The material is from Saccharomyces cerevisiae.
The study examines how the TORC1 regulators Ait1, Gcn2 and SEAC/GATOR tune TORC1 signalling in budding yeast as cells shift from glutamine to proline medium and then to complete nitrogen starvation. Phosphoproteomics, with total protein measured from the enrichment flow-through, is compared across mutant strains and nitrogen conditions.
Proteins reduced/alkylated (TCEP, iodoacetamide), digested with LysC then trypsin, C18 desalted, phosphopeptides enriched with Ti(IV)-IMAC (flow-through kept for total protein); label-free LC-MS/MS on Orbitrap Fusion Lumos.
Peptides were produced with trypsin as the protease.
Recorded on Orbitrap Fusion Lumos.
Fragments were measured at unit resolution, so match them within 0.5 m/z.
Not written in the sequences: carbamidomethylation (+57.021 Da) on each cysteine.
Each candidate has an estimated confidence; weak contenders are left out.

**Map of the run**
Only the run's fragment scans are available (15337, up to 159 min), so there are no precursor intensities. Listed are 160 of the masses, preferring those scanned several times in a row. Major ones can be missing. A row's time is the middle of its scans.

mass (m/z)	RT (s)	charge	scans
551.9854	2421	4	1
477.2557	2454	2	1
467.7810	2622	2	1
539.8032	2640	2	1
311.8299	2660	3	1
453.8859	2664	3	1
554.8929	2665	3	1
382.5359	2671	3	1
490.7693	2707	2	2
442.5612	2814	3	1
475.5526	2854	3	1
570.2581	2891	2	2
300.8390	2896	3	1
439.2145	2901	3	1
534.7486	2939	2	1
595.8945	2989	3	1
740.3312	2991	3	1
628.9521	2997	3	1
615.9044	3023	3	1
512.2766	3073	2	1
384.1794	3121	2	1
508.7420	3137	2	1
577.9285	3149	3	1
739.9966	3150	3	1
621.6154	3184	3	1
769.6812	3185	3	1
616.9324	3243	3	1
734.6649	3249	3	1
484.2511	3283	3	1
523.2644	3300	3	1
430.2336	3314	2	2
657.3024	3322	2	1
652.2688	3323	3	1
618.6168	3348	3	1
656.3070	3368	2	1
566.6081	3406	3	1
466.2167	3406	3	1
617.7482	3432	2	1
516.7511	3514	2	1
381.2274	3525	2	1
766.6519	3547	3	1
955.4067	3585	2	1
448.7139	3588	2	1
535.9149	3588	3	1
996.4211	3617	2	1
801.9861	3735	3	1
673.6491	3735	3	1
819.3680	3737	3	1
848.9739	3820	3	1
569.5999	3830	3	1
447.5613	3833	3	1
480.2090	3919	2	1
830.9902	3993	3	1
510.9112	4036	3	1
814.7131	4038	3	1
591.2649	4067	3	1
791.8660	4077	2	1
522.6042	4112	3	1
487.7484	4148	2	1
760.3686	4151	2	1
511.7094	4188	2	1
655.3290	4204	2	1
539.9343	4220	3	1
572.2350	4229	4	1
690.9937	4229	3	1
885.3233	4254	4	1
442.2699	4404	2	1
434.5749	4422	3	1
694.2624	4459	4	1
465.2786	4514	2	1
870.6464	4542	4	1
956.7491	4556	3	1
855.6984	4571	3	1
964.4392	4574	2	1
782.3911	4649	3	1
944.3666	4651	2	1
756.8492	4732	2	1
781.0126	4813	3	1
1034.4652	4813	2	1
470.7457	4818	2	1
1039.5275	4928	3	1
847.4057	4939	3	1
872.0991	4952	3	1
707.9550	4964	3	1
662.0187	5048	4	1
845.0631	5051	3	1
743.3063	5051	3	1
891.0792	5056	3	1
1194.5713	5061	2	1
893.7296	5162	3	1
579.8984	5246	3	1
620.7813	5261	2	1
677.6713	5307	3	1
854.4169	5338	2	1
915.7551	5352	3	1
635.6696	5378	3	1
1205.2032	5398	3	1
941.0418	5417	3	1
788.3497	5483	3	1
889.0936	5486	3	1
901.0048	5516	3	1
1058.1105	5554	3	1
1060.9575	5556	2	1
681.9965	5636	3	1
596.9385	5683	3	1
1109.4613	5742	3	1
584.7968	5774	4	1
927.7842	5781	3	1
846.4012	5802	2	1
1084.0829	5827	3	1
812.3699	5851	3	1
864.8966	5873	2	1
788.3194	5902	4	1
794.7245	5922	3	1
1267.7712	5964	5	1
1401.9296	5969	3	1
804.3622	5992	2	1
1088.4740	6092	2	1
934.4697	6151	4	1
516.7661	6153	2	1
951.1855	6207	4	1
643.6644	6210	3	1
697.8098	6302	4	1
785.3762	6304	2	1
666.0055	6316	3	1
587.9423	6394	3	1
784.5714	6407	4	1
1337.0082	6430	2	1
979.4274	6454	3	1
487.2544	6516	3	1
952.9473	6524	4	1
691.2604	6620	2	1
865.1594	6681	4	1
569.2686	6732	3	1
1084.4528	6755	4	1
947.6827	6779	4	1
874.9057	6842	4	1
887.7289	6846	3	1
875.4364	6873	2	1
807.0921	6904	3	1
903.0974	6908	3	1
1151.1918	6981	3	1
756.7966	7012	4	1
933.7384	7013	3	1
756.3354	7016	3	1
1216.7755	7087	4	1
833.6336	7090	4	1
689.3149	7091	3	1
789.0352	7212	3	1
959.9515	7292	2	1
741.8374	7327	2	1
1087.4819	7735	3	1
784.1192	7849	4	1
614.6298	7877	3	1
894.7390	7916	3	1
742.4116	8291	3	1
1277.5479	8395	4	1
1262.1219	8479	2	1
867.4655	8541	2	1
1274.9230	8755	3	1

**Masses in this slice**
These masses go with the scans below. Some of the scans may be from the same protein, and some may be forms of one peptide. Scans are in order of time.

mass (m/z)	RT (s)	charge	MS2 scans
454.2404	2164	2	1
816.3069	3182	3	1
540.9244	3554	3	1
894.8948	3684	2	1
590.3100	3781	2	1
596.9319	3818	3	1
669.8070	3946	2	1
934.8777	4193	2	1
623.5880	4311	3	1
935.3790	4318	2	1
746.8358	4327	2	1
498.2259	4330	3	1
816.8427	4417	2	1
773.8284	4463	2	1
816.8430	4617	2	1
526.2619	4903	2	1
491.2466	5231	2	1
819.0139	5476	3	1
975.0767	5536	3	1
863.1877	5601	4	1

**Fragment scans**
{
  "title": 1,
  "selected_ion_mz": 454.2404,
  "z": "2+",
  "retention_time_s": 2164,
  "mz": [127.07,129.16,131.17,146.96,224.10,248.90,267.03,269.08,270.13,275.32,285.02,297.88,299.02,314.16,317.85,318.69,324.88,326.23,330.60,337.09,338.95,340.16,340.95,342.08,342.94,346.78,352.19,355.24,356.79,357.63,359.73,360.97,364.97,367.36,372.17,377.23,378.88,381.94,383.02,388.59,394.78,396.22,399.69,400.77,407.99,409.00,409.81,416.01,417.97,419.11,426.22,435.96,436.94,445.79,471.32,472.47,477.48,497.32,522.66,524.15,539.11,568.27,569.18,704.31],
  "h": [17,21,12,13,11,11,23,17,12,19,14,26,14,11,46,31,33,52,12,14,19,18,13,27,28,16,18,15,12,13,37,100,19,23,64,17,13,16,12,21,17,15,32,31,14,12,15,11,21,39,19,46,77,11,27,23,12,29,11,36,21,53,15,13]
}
Likeliest peptide: AST(+79.97)PPVKK (prob. 0.85); alternatively AS(+79.97)TPPVKK (prob. 0.15)
The site of the modification is ambiguous.
Fragment ions for the first candidate: y1 at 146.96, y2 at 275.32, y4 at 471.32, y5 at 568.27, b4 at 436.94, y6-H3PO4++ at 326.23, b4-H3PO4 at 338.95, y7++ or b4-H2O at 419.11, y5 M+1 at 569.18

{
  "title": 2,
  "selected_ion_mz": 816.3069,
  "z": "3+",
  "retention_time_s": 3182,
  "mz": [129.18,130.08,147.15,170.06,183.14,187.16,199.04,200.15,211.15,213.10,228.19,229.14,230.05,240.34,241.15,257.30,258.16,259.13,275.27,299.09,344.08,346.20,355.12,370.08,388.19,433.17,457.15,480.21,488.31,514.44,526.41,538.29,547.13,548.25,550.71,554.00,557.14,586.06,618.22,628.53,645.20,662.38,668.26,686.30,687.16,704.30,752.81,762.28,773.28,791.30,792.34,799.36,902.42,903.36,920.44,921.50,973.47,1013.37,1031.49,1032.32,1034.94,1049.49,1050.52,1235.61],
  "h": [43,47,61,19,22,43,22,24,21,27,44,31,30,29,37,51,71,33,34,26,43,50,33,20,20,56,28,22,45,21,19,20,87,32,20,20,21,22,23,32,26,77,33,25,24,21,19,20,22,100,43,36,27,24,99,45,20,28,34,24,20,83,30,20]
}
Likeliest peptide: unassigned

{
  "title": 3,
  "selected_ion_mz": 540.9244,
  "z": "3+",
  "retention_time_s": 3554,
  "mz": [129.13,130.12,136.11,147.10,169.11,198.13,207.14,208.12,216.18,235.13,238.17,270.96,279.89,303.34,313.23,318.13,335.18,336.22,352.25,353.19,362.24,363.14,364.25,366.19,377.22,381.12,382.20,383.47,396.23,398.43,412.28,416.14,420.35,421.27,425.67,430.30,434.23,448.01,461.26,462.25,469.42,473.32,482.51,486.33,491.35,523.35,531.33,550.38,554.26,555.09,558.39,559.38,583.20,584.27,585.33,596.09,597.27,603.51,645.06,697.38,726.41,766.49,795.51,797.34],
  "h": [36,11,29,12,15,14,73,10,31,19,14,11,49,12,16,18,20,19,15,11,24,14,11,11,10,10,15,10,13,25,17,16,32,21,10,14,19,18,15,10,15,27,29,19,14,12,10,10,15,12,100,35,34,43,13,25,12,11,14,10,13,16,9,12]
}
Likeliest peptide: SFT(+79.97)PSKS(+79.97)PAPVSKK (prob. 0.95)
Fragment ions: y1 at 147.10, y3 at 362.24, y4 at 461.26, y5 at 558.39, y5++ at 279.89, y7 at 726.41, y11++ at 603.51, b2 at 235.13, b3 at 416.14, y1-H2O at 129.13, b3-H3PO4 at 318.13, b7-H3PO4 at 797.34, a2 at 207.14, y5 M+1 at 559.38

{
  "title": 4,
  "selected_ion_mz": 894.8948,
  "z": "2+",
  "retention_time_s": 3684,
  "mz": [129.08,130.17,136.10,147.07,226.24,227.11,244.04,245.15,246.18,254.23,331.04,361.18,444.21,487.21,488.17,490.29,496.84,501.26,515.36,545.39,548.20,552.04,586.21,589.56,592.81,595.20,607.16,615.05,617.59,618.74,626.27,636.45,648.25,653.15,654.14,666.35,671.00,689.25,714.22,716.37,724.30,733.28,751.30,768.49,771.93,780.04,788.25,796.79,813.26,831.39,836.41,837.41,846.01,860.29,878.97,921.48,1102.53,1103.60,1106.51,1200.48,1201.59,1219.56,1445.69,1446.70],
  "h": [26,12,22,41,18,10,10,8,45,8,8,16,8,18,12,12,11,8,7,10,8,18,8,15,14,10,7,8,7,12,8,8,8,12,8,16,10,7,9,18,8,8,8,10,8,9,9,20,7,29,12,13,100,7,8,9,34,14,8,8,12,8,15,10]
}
Likeliest peptide: RSSIGSQDS(+79.97)SDVEDVK (prob. 0.70); alternatively RSSIGSQDSS(+79.97)DVEDVK (prob. 0.25)
The site of the modification is ambiguous.
Fragment ions for the first candidate: y1 at 147.07, y2 at 246.18, y3 at 361.18, y4 at 490.29, b2 at 244.04, b3 at 331.04, b4 at 444.21, b5 at 501.26, b7 at 716.37, b8 at 831.39, b11 at 1200.48, y8-H3PO4 at 860.29, y14-H3PO4++ at 724.30, b2-H2O at 226.24, b11-H3PO4 at 1102.53, b12-H3PO4 at 1201.59, b14-H3PO4 at 1445.69, a1 or y1-H2O at 129.08, prec-H3PO4++ at 846.01, b11-H3PO4 M+1 at 1103.60, b14-H3PO4 M+1 at 1446.70

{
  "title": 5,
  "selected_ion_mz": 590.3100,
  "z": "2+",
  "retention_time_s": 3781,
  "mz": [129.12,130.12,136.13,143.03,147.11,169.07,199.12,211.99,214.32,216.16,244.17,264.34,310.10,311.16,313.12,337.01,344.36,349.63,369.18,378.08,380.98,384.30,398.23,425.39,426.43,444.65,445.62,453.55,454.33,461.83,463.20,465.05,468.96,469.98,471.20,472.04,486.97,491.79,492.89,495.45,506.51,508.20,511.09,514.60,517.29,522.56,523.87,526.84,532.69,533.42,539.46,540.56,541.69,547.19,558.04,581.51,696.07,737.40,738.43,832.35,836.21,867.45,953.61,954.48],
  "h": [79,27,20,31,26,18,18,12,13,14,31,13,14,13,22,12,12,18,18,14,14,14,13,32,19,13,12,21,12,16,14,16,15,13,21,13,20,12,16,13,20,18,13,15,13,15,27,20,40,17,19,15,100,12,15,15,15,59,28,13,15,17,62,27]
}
Likeliest peptide: KSEPTIIS(+79.97)PK (prob. 0.85); alternatively KSEPT(+79.97)IISPK (prob. 0.10)
The site of the modification is ambiguous.
Fragment ions for the first candidate: y1 at 147.11, y2 at 244.17, b2 at 216.16, y1-H2O at 129.12, y3-H3PO4 at 313.12, y5-H3PO4 at 539.46, y7-H3PO4 at 737.40, y9-H3PO4 at 953.61, b2-NH3 at 199.12, b4-NH3 at 425.39, prec-H3PO4++ at 541.69, prec-H2O++ at 581.51, y9-H3PO4 M+1 at 954.48

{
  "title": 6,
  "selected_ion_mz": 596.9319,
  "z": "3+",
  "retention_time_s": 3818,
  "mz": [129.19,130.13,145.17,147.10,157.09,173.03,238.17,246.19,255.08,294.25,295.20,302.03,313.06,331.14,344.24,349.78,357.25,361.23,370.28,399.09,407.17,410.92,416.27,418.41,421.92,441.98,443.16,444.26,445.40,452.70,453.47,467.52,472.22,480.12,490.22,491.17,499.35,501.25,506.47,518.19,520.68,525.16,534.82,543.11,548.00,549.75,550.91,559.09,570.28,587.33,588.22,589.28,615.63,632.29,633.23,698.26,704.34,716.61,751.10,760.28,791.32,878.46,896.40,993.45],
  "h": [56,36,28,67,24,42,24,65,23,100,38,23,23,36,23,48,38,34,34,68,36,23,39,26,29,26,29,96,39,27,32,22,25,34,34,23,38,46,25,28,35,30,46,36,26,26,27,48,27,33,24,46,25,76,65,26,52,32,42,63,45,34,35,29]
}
Likeliest peptide: RSSIGS(+79.97)QDSSDVEDVK (prob. 0.85); alternatively RSSIGSQDS(+79.97)SDVEDVK (prob. 0.15)
The site of the modification is ambiguous.
Fragment ions for the first candidate: y1 at 147.10, y2 at 246.19, y3 at 361.23, y4 at 490.22, y5 at 589.28, y6 at 704.34, y7 at 791.32, y8 at 878.46, y9 at 993.45, b3 at 331.14, b4 at 444.26, b5 at 501.25, b10++ at 543.11, y4-H2O at 472.22, b3-H2O at 313.06, b6-H3PO4 at 570.28, b7-H3PO4 at 698.26, b7-H3PO4++ at 349.78, b8-H3PO4++ at 407.17, a1 at 129.19, b4 M+1 at 445.40

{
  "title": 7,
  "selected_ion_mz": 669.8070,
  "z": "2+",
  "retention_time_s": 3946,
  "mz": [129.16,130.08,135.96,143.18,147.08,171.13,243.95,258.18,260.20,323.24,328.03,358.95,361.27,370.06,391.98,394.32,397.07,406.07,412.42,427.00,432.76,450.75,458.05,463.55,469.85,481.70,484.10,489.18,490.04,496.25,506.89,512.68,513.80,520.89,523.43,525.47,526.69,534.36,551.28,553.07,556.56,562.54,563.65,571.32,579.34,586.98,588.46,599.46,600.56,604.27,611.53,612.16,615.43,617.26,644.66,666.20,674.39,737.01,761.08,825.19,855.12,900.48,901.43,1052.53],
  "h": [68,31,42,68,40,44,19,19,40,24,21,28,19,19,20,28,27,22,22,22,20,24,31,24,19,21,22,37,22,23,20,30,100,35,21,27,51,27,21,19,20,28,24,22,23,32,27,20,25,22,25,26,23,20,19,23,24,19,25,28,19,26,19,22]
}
Likeliest peptide: AVTS(+79.97)PEGQNDLK (prob. 0.85); alternatively AVT(+79.97)SPEGQNDLK (prob. 0.10)
The site of the modification is ambiguous.
Fragment ions for the first candidate: y1 at 147.08, y2 at 260.20, y4 at 489.18, y5 at 617.26, y6 at 674.39, y8 at 900.48, y8++ at 450.75, y9++ at 534.36, b2 at 171.13, y1-H2O at 129.16, a2 at 143.18

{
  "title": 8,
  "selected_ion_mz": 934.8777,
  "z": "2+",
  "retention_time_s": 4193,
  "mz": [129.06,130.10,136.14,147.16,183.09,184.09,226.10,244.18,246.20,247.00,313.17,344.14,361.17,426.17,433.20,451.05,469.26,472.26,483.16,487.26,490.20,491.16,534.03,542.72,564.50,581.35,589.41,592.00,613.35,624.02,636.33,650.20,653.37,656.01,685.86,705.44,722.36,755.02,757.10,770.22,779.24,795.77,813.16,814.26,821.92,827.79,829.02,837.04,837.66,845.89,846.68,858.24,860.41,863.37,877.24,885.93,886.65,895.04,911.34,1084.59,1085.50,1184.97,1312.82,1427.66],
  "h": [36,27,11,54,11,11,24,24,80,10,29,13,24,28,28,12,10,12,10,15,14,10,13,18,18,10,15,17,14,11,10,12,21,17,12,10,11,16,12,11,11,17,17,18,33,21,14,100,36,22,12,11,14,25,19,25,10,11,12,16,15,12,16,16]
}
Likeliest peptide: RS(+79.97)SIGSQDSS(+79.97)DVEDVK (prob. 0.45); alternatively RS(+79.97)SIGSQDS(+79.97)SDVEDVK (prob. 0.25); alternatively RSS(+79.97)IGSQDSS(+79.97)DVEDVK (prob. 0.15); alternatively RSS(+79.97)IGSQDS(+79.97)SDVEDVK (prob. 0.10)
The site of the modification is ambiguous.
Fragment ions for the first candidate: y1 at 147.16, y2 at 246.20, y3 at 361.17, y4 at 490.20, y5 at 589.41, b5 at 581.35, b8 at 911.34, b13++ at 755.02, y3-NH3 at 344.14, y4-H2O at 472.26, y8-H3PO4 at 860.41, b2-H3PO4 at 226.10, b3-H3PO4 at 313.17, b4-H3PO4 at 426.17, b5-H3PO4 at 483.16, b6-H2O at 650.20, b7-NH3 at 779.24, a1 at 129.06, prec-H3PO4++ at 885.93

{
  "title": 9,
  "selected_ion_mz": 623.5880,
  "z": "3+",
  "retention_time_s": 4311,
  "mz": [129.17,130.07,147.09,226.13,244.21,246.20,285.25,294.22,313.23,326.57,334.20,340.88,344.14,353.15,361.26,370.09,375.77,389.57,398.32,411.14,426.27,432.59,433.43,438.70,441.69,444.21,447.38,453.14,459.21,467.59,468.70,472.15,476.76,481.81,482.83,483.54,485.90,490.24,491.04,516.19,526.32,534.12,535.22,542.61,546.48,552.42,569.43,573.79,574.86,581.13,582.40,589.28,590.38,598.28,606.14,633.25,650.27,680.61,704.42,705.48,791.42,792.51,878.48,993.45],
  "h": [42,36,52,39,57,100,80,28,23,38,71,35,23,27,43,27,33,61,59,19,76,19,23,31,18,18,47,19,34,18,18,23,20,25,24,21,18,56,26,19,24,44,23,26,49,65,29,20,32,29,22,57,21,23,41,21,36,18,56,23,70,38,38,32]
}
Against scan 6, the neutral mass is about 79.97 Da heavier. Shared peaks include scan 6's y2, y3, y4, y5, y6, y7, y8 and y9. Moved by the same mass: scan 6's b3 to 411.14.
Likeliest peptide: RSS(+79.97)IGS(+79.97)QDSSDVEDVK (prob. 0.55); alternatively RS(+79.97)SIGS(+79.97)QDSSDVEDVK (prob. 0.40)
The site of the modification is ambiguous.
Fragment ions for the first candidate: y1 at 147.09, y2 at 246.20, y3 at 361.26, y4 at 490.24, y5 at 589.28, y6 at 704.42, y7 at 791.42, y8 at 878.48, y9 at 993.45, b2 at 244.21, b3 at 411.14, b7++ at 438.70, b2-H2O at 226.13, b3-H3PO4 at 313.23, b4-H3PO4 at 426.27, b6-H3PO4 at 650.27, b8-H3PO4++ at 447.38, a1 or y1-H2O at 129.17, y5 M+1 at 590.38, y6 M+1 at 705.48, y7 M+1 at 792.51

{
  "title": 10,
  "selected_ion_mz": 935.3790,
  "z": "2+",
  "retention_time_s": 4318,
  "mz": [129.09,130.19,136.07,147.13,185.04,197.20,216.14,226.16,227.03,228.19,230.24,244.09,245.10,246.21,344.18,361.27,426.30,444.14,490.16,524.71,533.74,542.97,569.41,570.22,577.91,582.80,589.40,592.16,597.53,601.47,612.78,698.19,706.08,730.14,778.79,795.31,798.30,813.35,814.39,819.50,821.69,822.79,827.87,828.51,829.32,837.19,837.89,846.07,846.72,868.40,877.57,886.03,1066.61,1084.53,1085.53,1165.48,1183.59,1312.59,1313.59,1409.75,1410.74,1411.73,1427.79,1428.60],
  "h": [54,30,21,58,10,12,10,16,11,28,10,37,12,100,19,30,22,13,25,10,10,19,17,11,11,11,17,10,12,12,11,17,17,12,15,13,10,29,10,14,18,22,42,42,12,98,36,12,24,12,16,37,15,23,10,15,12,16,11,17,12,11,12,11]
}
Likeliest peptide: RS(+79.97)SIGSQDSS(+79.97)DVEDVK at M+1 (prob. 0.30); alternatively RSSIGSQDS(+79.97)S(+79.97)DVEDVK at M+1 (prob. 0.20); alternatively RS(+79.97)SIGSQDS(+79.97)SDVEDVK at M+1 (prob. 0.20); alternatively RSSIGS(+79.97)QDSS(+79.97)DVEDVK at M+1 (prob. 0.10)
The site of the modification is ambiguous.
Fragment ions for the first candidate: y1 at 147.13, y2 at 246.21, y3 at 361.27, y4 at 490.16, y5 at 589.40, y10++ at 601.47, y13++ at 730.14, b10 at 1165.48, y2-H2O at 228.19, y3-NH3 at 344.18, b2-H3PO4 at 226.16, b4-H3PO4 at 426.30, b7-H3PO4 at 698.19, b8-H3PO4 at 813.35, b13-H3PO4++ at 706.08, a1 at 129.09, prec-H3PO4++ at 886.03, b8-H3PO4 M+1 at 814.39

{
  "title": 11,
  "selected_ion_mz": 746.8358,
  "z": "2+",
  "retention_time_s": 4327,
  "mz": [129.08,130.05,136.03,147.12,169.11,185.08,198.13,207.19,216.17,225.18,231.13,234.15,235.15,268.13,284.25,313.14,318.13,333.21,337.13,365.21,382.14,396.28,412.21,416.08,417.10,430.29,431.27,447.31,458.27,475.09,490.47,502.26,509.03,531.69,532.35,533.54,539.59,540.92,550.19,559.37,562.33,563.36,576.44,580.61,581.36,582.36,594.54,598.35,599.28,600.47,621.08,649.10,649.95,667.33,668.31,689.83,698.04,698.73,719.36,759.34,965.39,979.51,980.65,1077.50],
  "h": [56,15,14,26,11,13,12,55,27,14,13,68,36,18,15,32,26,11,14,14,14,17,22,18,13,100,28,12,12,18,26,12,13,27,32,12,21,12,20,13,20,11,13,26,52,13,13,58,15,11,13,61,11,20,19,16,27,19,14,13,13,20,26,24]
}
Relative to scan 3, this peptide measures about 128.09 Da lighter. The peaks in common include scan 3's b3 and y1. Shifted by that mass: that scan's y3 to 234.15 (y2 here), y4 to 333.21 (y3 here), y5 to 430.29 (y4 here), y7 to 598.35 (y6 here).
Likeliest peptide: SFT(+79.97)PSKS(+79.97)PAPVSK (prob. 0.80); alternatively S(+79.97)FTPSKS(+79.97)PAPVSK (prob. 0.20)
The site of the modification is ambiguous.
Fragment ions for the first candidate: y1 at 147.12, y2 at 234.15, y3 at 333.21, y4 at 430.29, y6 at 598.35, y8++ at 447.31, y10 at 1077.50, b3 at 416.08, y1-H2O at 129.08, y2-H2O at 216.17, y4-H2O at 412.21, y7-H3PO4 at 667.33, y10-H3PO4 at 979.51, b3-H3PO4 at 318.13, b5-H3PO4 at 502.26, b9-H3PO4 at 965.39, a2 at 207.19, prec-H3PO4++ at 698.04, y4 M+1 at 431.27, y6 M+1 at 599.28

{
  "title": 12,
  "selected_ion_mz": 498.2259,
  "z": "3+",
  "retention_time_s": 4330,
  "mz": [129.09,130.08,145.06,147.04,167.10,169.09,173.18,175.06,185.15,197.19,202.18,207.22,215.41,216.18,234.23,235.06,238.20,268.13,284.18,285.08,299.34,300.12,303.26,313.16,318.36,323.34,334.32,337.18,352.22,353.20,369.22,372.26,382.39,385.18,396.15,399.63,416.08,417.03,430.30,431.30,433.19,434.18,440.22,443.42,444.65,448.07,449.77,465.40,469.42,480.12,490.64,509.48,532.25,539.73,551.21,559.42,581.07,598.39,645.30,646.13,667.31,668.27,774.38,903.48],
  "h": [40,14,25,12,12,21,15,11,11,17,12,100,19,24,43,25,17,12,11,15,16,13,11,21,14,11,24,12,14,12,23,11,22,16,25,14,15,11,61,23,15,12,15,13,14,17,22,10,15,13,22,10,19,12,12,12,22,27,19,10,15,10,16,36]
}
Compared with scan 3, this peptide measures about 128.10 Da lighter. The peaks in common include that scan's b3 and y1. Shifted by that mass: that scan's y3 to 234.23 (y2 here), y5 to 430.30 (y4 here), y7 to 598.39 (y6 here).
Likeliest peptide: SFT(+79.97)PSKS(+79.97)PAPVSK (prob. 0.85); alternatively SFT(+79.97)PS(+79.97)KSPAPVSK (prob. 0.05); alternatively S(+79.97)FTPSKS(+79.97)PAPVSK (prob. 0.05)
The site of the modification is ambiguous.
Fragment ions for the first candidate: y1 at 147.04, y2 at 234.23, y4 at 430.30, y6 at 598.39, b3 at 416.08, y1-H2O at 129.09, a2 at 207.22, y4 M+1 at 431.30

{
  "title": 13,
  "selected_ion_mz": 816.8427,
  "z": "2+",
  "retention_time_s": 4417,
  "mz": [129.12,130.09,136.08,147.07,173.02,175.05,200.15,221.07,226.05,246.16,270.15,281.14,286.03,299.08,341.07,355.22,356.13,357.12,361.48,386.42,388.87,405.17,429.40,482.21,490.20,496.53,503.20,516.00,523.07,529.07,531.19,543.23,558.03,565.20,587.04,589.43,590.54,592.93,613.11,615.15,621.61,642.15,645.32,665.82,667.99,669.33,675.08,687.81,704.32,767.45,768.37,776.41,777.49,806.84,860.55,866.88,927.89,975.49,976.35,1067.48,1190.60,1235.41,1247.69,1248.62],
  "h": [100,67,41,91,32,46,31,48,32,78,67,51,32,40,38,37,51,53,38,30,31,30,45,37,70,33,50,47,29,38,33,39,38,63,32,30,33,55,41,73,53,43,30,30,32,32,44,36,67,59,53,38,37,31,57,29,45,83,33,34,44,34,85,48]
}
Relative to scan 6, this peptide measures about 156.10 Da lighter. Recurring here: that scan's y2, y4, y5 and y6. Shifted by that mass: that scan's b3 to 175.05 (b2 here).
Likeliest peptide: SSIGSQDSS(+79.97)DVEDVK (prob. 0.50); alternatively SSIGSQDS(+79.97)SDVEDVK (prob. 0.45)
The site of the modification is ambiguous.
Fragment ions for the first candidate: y2 at 246.16, y4 at 490.20, y5 at 589.43, y6 at 704.32, b2 at 175.05, y1-H2O at 129.12, y9-H3PO4 at 975.49, b3-H2O at 270.15, b6-NH3 at 543.23, y1 or a2 at 147.07, y9-H3PO4 M+1 at 976.35

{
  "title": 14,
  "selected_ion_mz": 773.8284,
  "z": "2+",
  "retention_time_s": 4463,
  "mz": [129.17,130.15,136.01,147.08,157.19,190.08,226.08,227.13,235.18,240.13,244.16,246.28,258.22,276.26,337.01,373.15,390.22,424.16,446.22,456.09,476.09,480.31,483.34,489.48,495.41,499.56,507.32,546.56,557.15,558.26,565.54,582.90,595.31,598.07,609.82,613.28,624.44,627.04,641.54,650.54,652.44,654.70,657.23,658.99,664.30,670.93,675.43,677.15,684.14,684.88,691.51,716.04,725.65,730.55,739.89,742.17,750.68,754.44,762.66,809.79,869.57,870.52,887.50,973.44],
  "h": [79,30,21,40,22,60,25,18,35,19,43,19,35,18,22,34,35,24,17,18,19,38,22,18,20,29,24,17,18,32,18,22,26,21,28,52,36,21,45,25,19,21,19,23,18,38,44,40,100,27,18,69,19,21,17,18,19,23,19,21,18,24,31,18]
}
Likeliest peptide: (+42.01)-M(+15.99)EDKDITS(+79.97)VNEK (prob. 0.80); alternatively (+42.01)-M(+15.99)EDKDIT(+79.97)SVNEK (prob. 0.20)
The site of the modification is ambiguous.
Fragment ions for the first candidate: y1 at 147.08, y2 at 276.26, y3 at 390.22, y4 at 489.48, y7 at 870.52, b1 at 190.08, b5 at 677.15, y1-H2O at 129.17, y5-H3PO4 at 558.26, y8-H3PO4 at 887.50

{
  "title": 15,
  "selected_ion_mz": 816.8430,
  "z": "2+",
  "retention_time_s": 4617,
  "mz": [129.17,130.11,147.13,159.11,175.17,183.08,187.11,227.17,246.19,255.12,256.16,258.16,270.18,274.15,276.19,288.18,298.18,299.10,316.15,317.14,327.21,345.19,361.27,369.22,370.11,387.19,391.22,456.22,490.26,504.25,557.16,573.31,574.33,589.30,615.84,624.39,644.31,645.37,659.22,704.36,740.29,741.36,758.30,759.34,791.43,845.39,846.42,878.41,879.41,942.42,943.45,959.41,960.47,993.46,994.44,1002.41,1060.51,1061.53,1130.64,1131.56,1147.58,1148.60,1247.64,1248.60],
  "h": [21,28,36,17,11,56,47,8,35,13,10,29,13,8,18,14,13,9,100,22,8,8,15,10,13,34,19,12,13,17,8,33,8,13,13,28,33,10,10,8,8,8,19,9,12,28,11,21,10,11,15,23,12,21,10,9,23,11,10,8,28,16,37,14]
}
Relative to scan 6, the neutral mass is about 156.10 Da lighter. Shared peaks include scan 6's y2, y3, y4, y5, y6, y7, y8 and y9. Shifted by that mass: scan 6's b3 to 175.17 (b2 here), b4 to 288.18 (b3 here), b5 to 345.19 (b4 here).
Likeliest peptide: SSIGS(+79.97)QDSSDVEDVK (prob. 0.98)
Fragment ions: y2 at 246.19, y3 at 361.27, y4 at 490.26, y5 at 589.30, y6 at 704.36, y7 at 791.43, y8 at 878.41, y9 at 993.46, b2 at 175.17, b3 at 288.18, b4 at 345.19, y1-H2O at 129.17, y1-NH3 at 130.11, y7-H2O++ at 387.19, y12-H3PO4 at 1247.64, y12-H3PO4++ at 624.39, b3-H2O at 270.18, b4-H2O at 327.21, y1 or a2 at 147.13, y8 M+1 at 879.41, y9 M+1 at 994.44, y12-H3PO4 M+1 at 1248.60

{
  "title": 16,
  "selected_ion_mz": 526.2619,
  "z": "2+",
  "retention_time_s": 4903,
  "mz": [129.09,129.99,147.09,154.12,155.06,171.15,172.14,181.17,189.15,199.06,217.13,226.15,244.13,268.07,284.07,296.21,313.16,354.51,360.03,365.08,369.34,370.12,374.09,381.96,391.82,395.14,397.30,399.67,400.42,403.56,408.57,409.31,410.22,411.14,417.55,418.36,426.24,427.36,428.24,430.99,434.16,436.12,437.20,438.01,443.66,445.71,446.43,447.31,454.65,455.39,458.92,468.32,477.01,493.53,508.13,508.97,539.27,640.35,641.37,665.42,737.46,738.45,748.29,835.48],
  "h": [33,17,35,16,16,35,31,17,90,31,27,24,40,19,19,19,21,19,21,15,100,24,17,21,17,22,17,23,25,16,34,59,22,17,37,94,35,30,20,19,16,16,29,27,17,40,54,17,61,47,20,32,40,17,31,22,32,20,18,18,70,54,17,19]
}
Likeliest peptide: SEPTIIS(+79.97)PK (prob. 0.99)
Fragment ions: y1 at 147.09, y2 at 244.13, y7 at 835.48, y7++ at 418.36, b2 at 217.13, y1-H2O at 129.09, y2-H2O at 226.15, y3-H3PO4 at 313.16, y4-H3PO4 at 426.24, y5-H3PO4 at 539.27, y6-H3PO4 at 640.35, y7-H3PO4 at 737.46, b2-H2O at 199.06, b3-H2O at 296.21, a2 at 189.15, prec-H3PO4++ at 477.01

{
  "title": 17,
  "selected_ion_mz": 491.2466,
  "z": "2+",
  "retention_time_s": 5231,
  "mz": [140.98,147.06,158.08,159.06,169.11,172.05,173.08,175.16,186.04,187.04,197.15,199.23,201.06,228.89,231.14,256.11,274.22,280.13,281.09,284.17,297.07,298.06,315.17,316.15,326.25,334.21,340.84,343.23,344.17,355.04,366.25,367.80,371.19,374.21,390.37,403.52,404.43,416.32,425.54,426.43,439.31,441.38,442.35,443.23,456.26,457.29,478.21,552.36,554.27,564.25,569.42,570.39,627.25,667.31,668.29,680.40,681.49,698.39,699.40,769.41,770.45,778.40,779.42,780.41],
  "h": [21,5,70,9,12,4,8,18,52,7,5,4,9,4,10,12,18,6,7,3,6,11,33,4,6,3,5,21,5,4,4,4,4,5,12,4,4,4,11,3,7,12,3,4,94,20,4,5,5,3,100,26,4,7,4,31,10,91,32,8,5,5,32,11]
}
Likeliest peptide: NAEIIS(+79.97)VR (prob. 0.99)
Fragment ions: y1 at 175.16, y2 at 274.22, y3 at 441.38, y4 at 554.27, y5 at 667.31, y5++ at 334.21, b2 at 186.04, b3 at 315.17, y2-H2O at 256.11, y3-H3PO4 at 343.23, y4-H3PO4 at 456.26, y5-H3PO4 at 569.42, y6-H3PO4 at 698.39, y6-H2O at 778.40, y7-H3PO4 at 769.41, b2-NH3 at 169.11, b3-H2O at 297.07, b3-NH3 at 298.06, a2 at 158.08, y6-NH3 or a7 at 779.42, y3 M+1 at 442.35, y4-H3PO4 M+1 at 457.29, y5-H3PO4 M+1 at 570.39, y5 M+1 at 668.29, y6-H3PO4 M+1 at 699.40

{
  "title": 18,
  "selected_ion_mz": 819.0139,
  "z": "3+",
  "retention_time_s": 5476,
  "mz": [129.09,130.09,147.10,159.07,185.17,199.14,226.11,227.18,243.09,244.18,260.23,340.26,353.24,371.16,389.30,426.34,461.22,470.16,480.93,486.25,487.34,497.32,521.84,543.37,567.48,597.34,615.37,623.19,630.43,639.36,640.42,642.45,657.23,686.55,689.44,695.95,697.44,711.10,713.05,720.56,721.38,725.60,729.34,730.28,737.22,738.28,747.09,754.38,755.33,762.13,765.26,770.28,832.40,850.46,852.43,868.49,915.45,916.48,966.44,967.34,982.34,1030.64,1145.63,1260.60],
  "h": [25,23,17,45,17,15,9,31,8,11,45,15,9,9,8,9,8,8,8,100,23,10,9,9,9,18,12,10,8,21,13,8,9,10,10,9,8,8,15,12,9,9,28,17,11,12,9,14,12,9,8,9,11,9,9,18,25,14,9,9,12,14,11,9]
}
Likeliest peptide: ISS(+79.97)RVNDNNDDDDWNEPELK (prob. 0.50); alternatively IS(+79.97)SRVNDNNDDDDWNEPELK (prob. 0.50)
The site of the modification is ambiguous.
Fragment ions for the first candidate: y1 at 147.10, y2 at 260.23, y3 at 389.30, y4 at 486.25, y5 at 615.37, y6 at 729.34, y7 at 915.45, y9 at 1145.63, y10 at 1260.60, b5 at 623.19, b6 at 737.22, b7 at 852.43, y1-H2O at 129.09, y5-H2O at 597.34, b6-H3PO4 at 639.36, b7-H3PO4 at 754.38, b8-H3PO4 at 868.49, b8 or y16++ at 966.44, imm. W at 159.07, y4 M+1 at 487.34, y6 M+1 at 730.28, y7 M+1 at 916.48

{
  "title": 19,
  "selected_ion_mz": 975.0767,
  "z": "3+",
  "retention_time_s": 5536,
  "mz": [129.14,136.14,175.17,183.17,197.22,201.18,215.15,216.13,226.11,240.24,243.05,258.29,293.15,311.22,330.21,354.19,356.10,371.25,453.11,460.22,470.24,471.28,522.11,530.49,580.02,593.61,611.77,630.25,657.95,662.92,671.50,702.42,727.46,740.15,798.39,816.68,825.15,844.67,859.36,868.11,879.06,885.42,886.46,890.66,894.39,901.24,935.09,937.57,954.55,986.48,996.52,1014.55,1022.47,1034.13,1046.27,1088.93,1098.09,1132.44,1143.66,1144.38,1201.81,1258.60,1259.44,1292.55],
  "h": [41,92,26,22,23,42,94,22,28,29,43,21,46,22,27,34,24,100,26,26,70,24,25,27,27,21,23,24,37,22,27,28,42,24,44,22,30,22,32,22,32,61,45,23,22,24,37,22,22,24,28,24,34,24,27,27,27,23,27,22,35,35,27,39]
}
Likeliest peptide: ELYEDDGNRS(+79.97)ENYDEESAQEVPVR (prob. 0.40); alternatively ELY(+79.97)EDDGNRSENYDEESAQEVPVR (prob. 0.30); alternatively ELYEDDGNRSENY(+79.97)DEESAQEVPVR (prob. 0.25)
The site of the modification is ambiguous.
Fragment ions for the first candidate: y1 at 175.17, y3 at 371.25, y4 at 470.24, y6 at 727.46, y7 at 798.39, y8 at 885.42, y11 at 1258.60, y22+++ at 894.39, b2 at 243.05, b14++ at 890.66, y3-NH3 at 354.19, y9-H2O at 996.52, a2 at 215.15, b10++ or y11++ at 630.25, y9 or b17-H3PO4++ at 1014.55, imm. Y at 136.14, y4 M+1 at 471.28, y8 M+1 at 886.46

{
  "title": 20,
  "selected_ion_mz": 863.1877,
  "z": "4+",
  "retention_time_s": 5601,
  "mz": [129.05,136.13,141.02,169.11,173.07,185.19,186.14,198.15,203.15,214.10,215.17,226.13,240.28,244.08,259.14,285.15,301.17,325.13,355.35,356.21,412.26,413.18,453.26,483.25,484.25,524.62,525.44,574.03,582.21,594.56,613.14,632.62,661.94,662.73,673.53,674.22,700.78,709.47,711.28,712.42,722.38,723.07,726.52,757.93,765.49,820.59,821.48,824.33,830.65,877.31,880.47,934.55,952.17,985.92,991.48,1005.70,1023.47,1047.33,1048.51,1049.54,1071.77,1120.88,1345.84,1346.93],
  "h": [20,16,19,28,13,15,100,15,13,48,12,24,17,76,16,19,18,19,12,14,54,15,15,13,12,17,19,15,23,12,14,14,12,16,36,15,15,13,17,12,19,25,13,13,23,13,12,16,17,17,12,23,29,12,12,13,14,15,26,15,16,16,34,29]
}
Likeliest peptide: NVASGAPVQKEEPEQEEIAPSLPS(+79.97)RNSIPAPK (prob. 0.55); alternatively NVASGAPVQKEEPEQEEIAPSLPSRNS(+79.97)IPAPK (prob. 0.40)
The site of the modification is ambiguous.
Fragment ions for the first candidate: y2 at 244.08, y4 at 412.26, y7 at 726.52, y10++ at 574.03, y13++ at 722.38, y20++ at 1120.88, b2 at 214.10, b3 at 285.15, b9 at 824.33, y1-H2O at 129.05, y2-H2O at 226.13, y10-H3PO4 at 1048.51, y13-H3PO4 at 1345.84, y13-H3PO4++ at 673.53, b6-NH3 at 483.25, a2 at 186.14, y5 or y9++ at 525.44, y14++ or y21-H3PO4+++ at 757.93, b10-H2O or y17-H2O++ at 934.55, y20-H3PO4++ or y19++ at 1071.77, y4 M+1 at 413.18, y13-H3PO4 M+1 at 1346.93

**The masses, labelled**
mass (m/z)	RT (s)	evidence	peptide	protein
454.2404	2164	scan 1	AST(+79.97)PPVKK (site uncertain)	ABP1
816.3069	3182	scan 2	no label	-
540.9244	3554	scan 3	SFT(+79.97)PSKS(+79.97)PAPVSKK	ABP1
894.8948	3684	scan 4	RSSIGSQDS(+79.97)SDVEDVK (site uncertain)	SPG4
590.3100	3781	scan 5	KSEPTIIS(+79.97)PK (site uncertain)	ABP1
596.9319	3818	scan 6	RSSIGS(+79.97)QDSSDVEDVK (site uncertain)	SPG4
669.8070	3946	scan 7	AVTS(+79.97)PEGQNDLK (site uncertain)	MSL5
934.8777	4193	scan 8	RS(+79.97)SIGSQDSS(+79.97)DVEDVK (site uncertain)	SPG4
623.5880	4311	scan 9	RSS(+79.97)IGS(+79.97)QDSSDVEDVK (site uncertain)	SPG4
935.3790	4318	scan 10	RS(+79.97)SIGSQDSS(+79.97)DVEDVK at M+1 (site uncertain)	SPG4
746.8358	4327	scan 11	SFT(+79.97)PSKS(+79.97)PAPVSK (site uncertain)	ABP1
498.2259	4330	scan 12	SFT(+79.97)PSKS(+79.97)PAPVSK (site uncertain)	ABP1
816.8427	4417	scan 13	SSIGSQDSS(+79.97)DVEDVK (site uncertain)	SPG4
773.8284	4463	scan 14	(+42.01)-M(+15.99)EDKDITS(+79.97)VNEK (site uncertain)	GIT1
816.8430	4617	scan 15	SSIGS(+79.97)QDSSDVEDVK	SPG4
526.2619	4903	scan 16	SEPTIIS(+79.97)PK	ABP1
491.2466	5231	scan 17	NAEIIS(+79.97)VR	GIT1
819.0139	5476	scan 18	ISS(+79.97)RVNDNNDDDDWNEPELK (site uncertain)	ABP1
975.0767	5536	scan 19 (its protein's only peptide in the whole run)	ELYEDDGNRS(+79.97)ENYDEESAQEVPVR (site uncertain)	YOR338W (rests on one peptide)
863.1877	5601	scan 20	NVASGAPVQKEEPEQEEIAPSLPS(+79.97)RNSIPAPK (site uncertain)	ABP1

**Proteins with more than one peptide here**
- Scans 1, 3, 5, 11, 12, 16, 18 and 20: 7 peptides of Actin-binding protein (ABP1, P15891). These scans cover residues 155-176, 190-209, 382-391 and 455-486 of its 592 residues.
- Scans 4, 6, 8, 9, 10, 13 and 15: 2 peptides of Stationary phase protein 4 (SPG4, Q04438). These scans cover residues 58-73 of its 115 residues.
- Scans 14 and 17: 2 peptides of Glycerophosphoinositol transporter 1 (GIT1, P25346). These scans cover residues 1-12 and 506-513 of its 518 residues.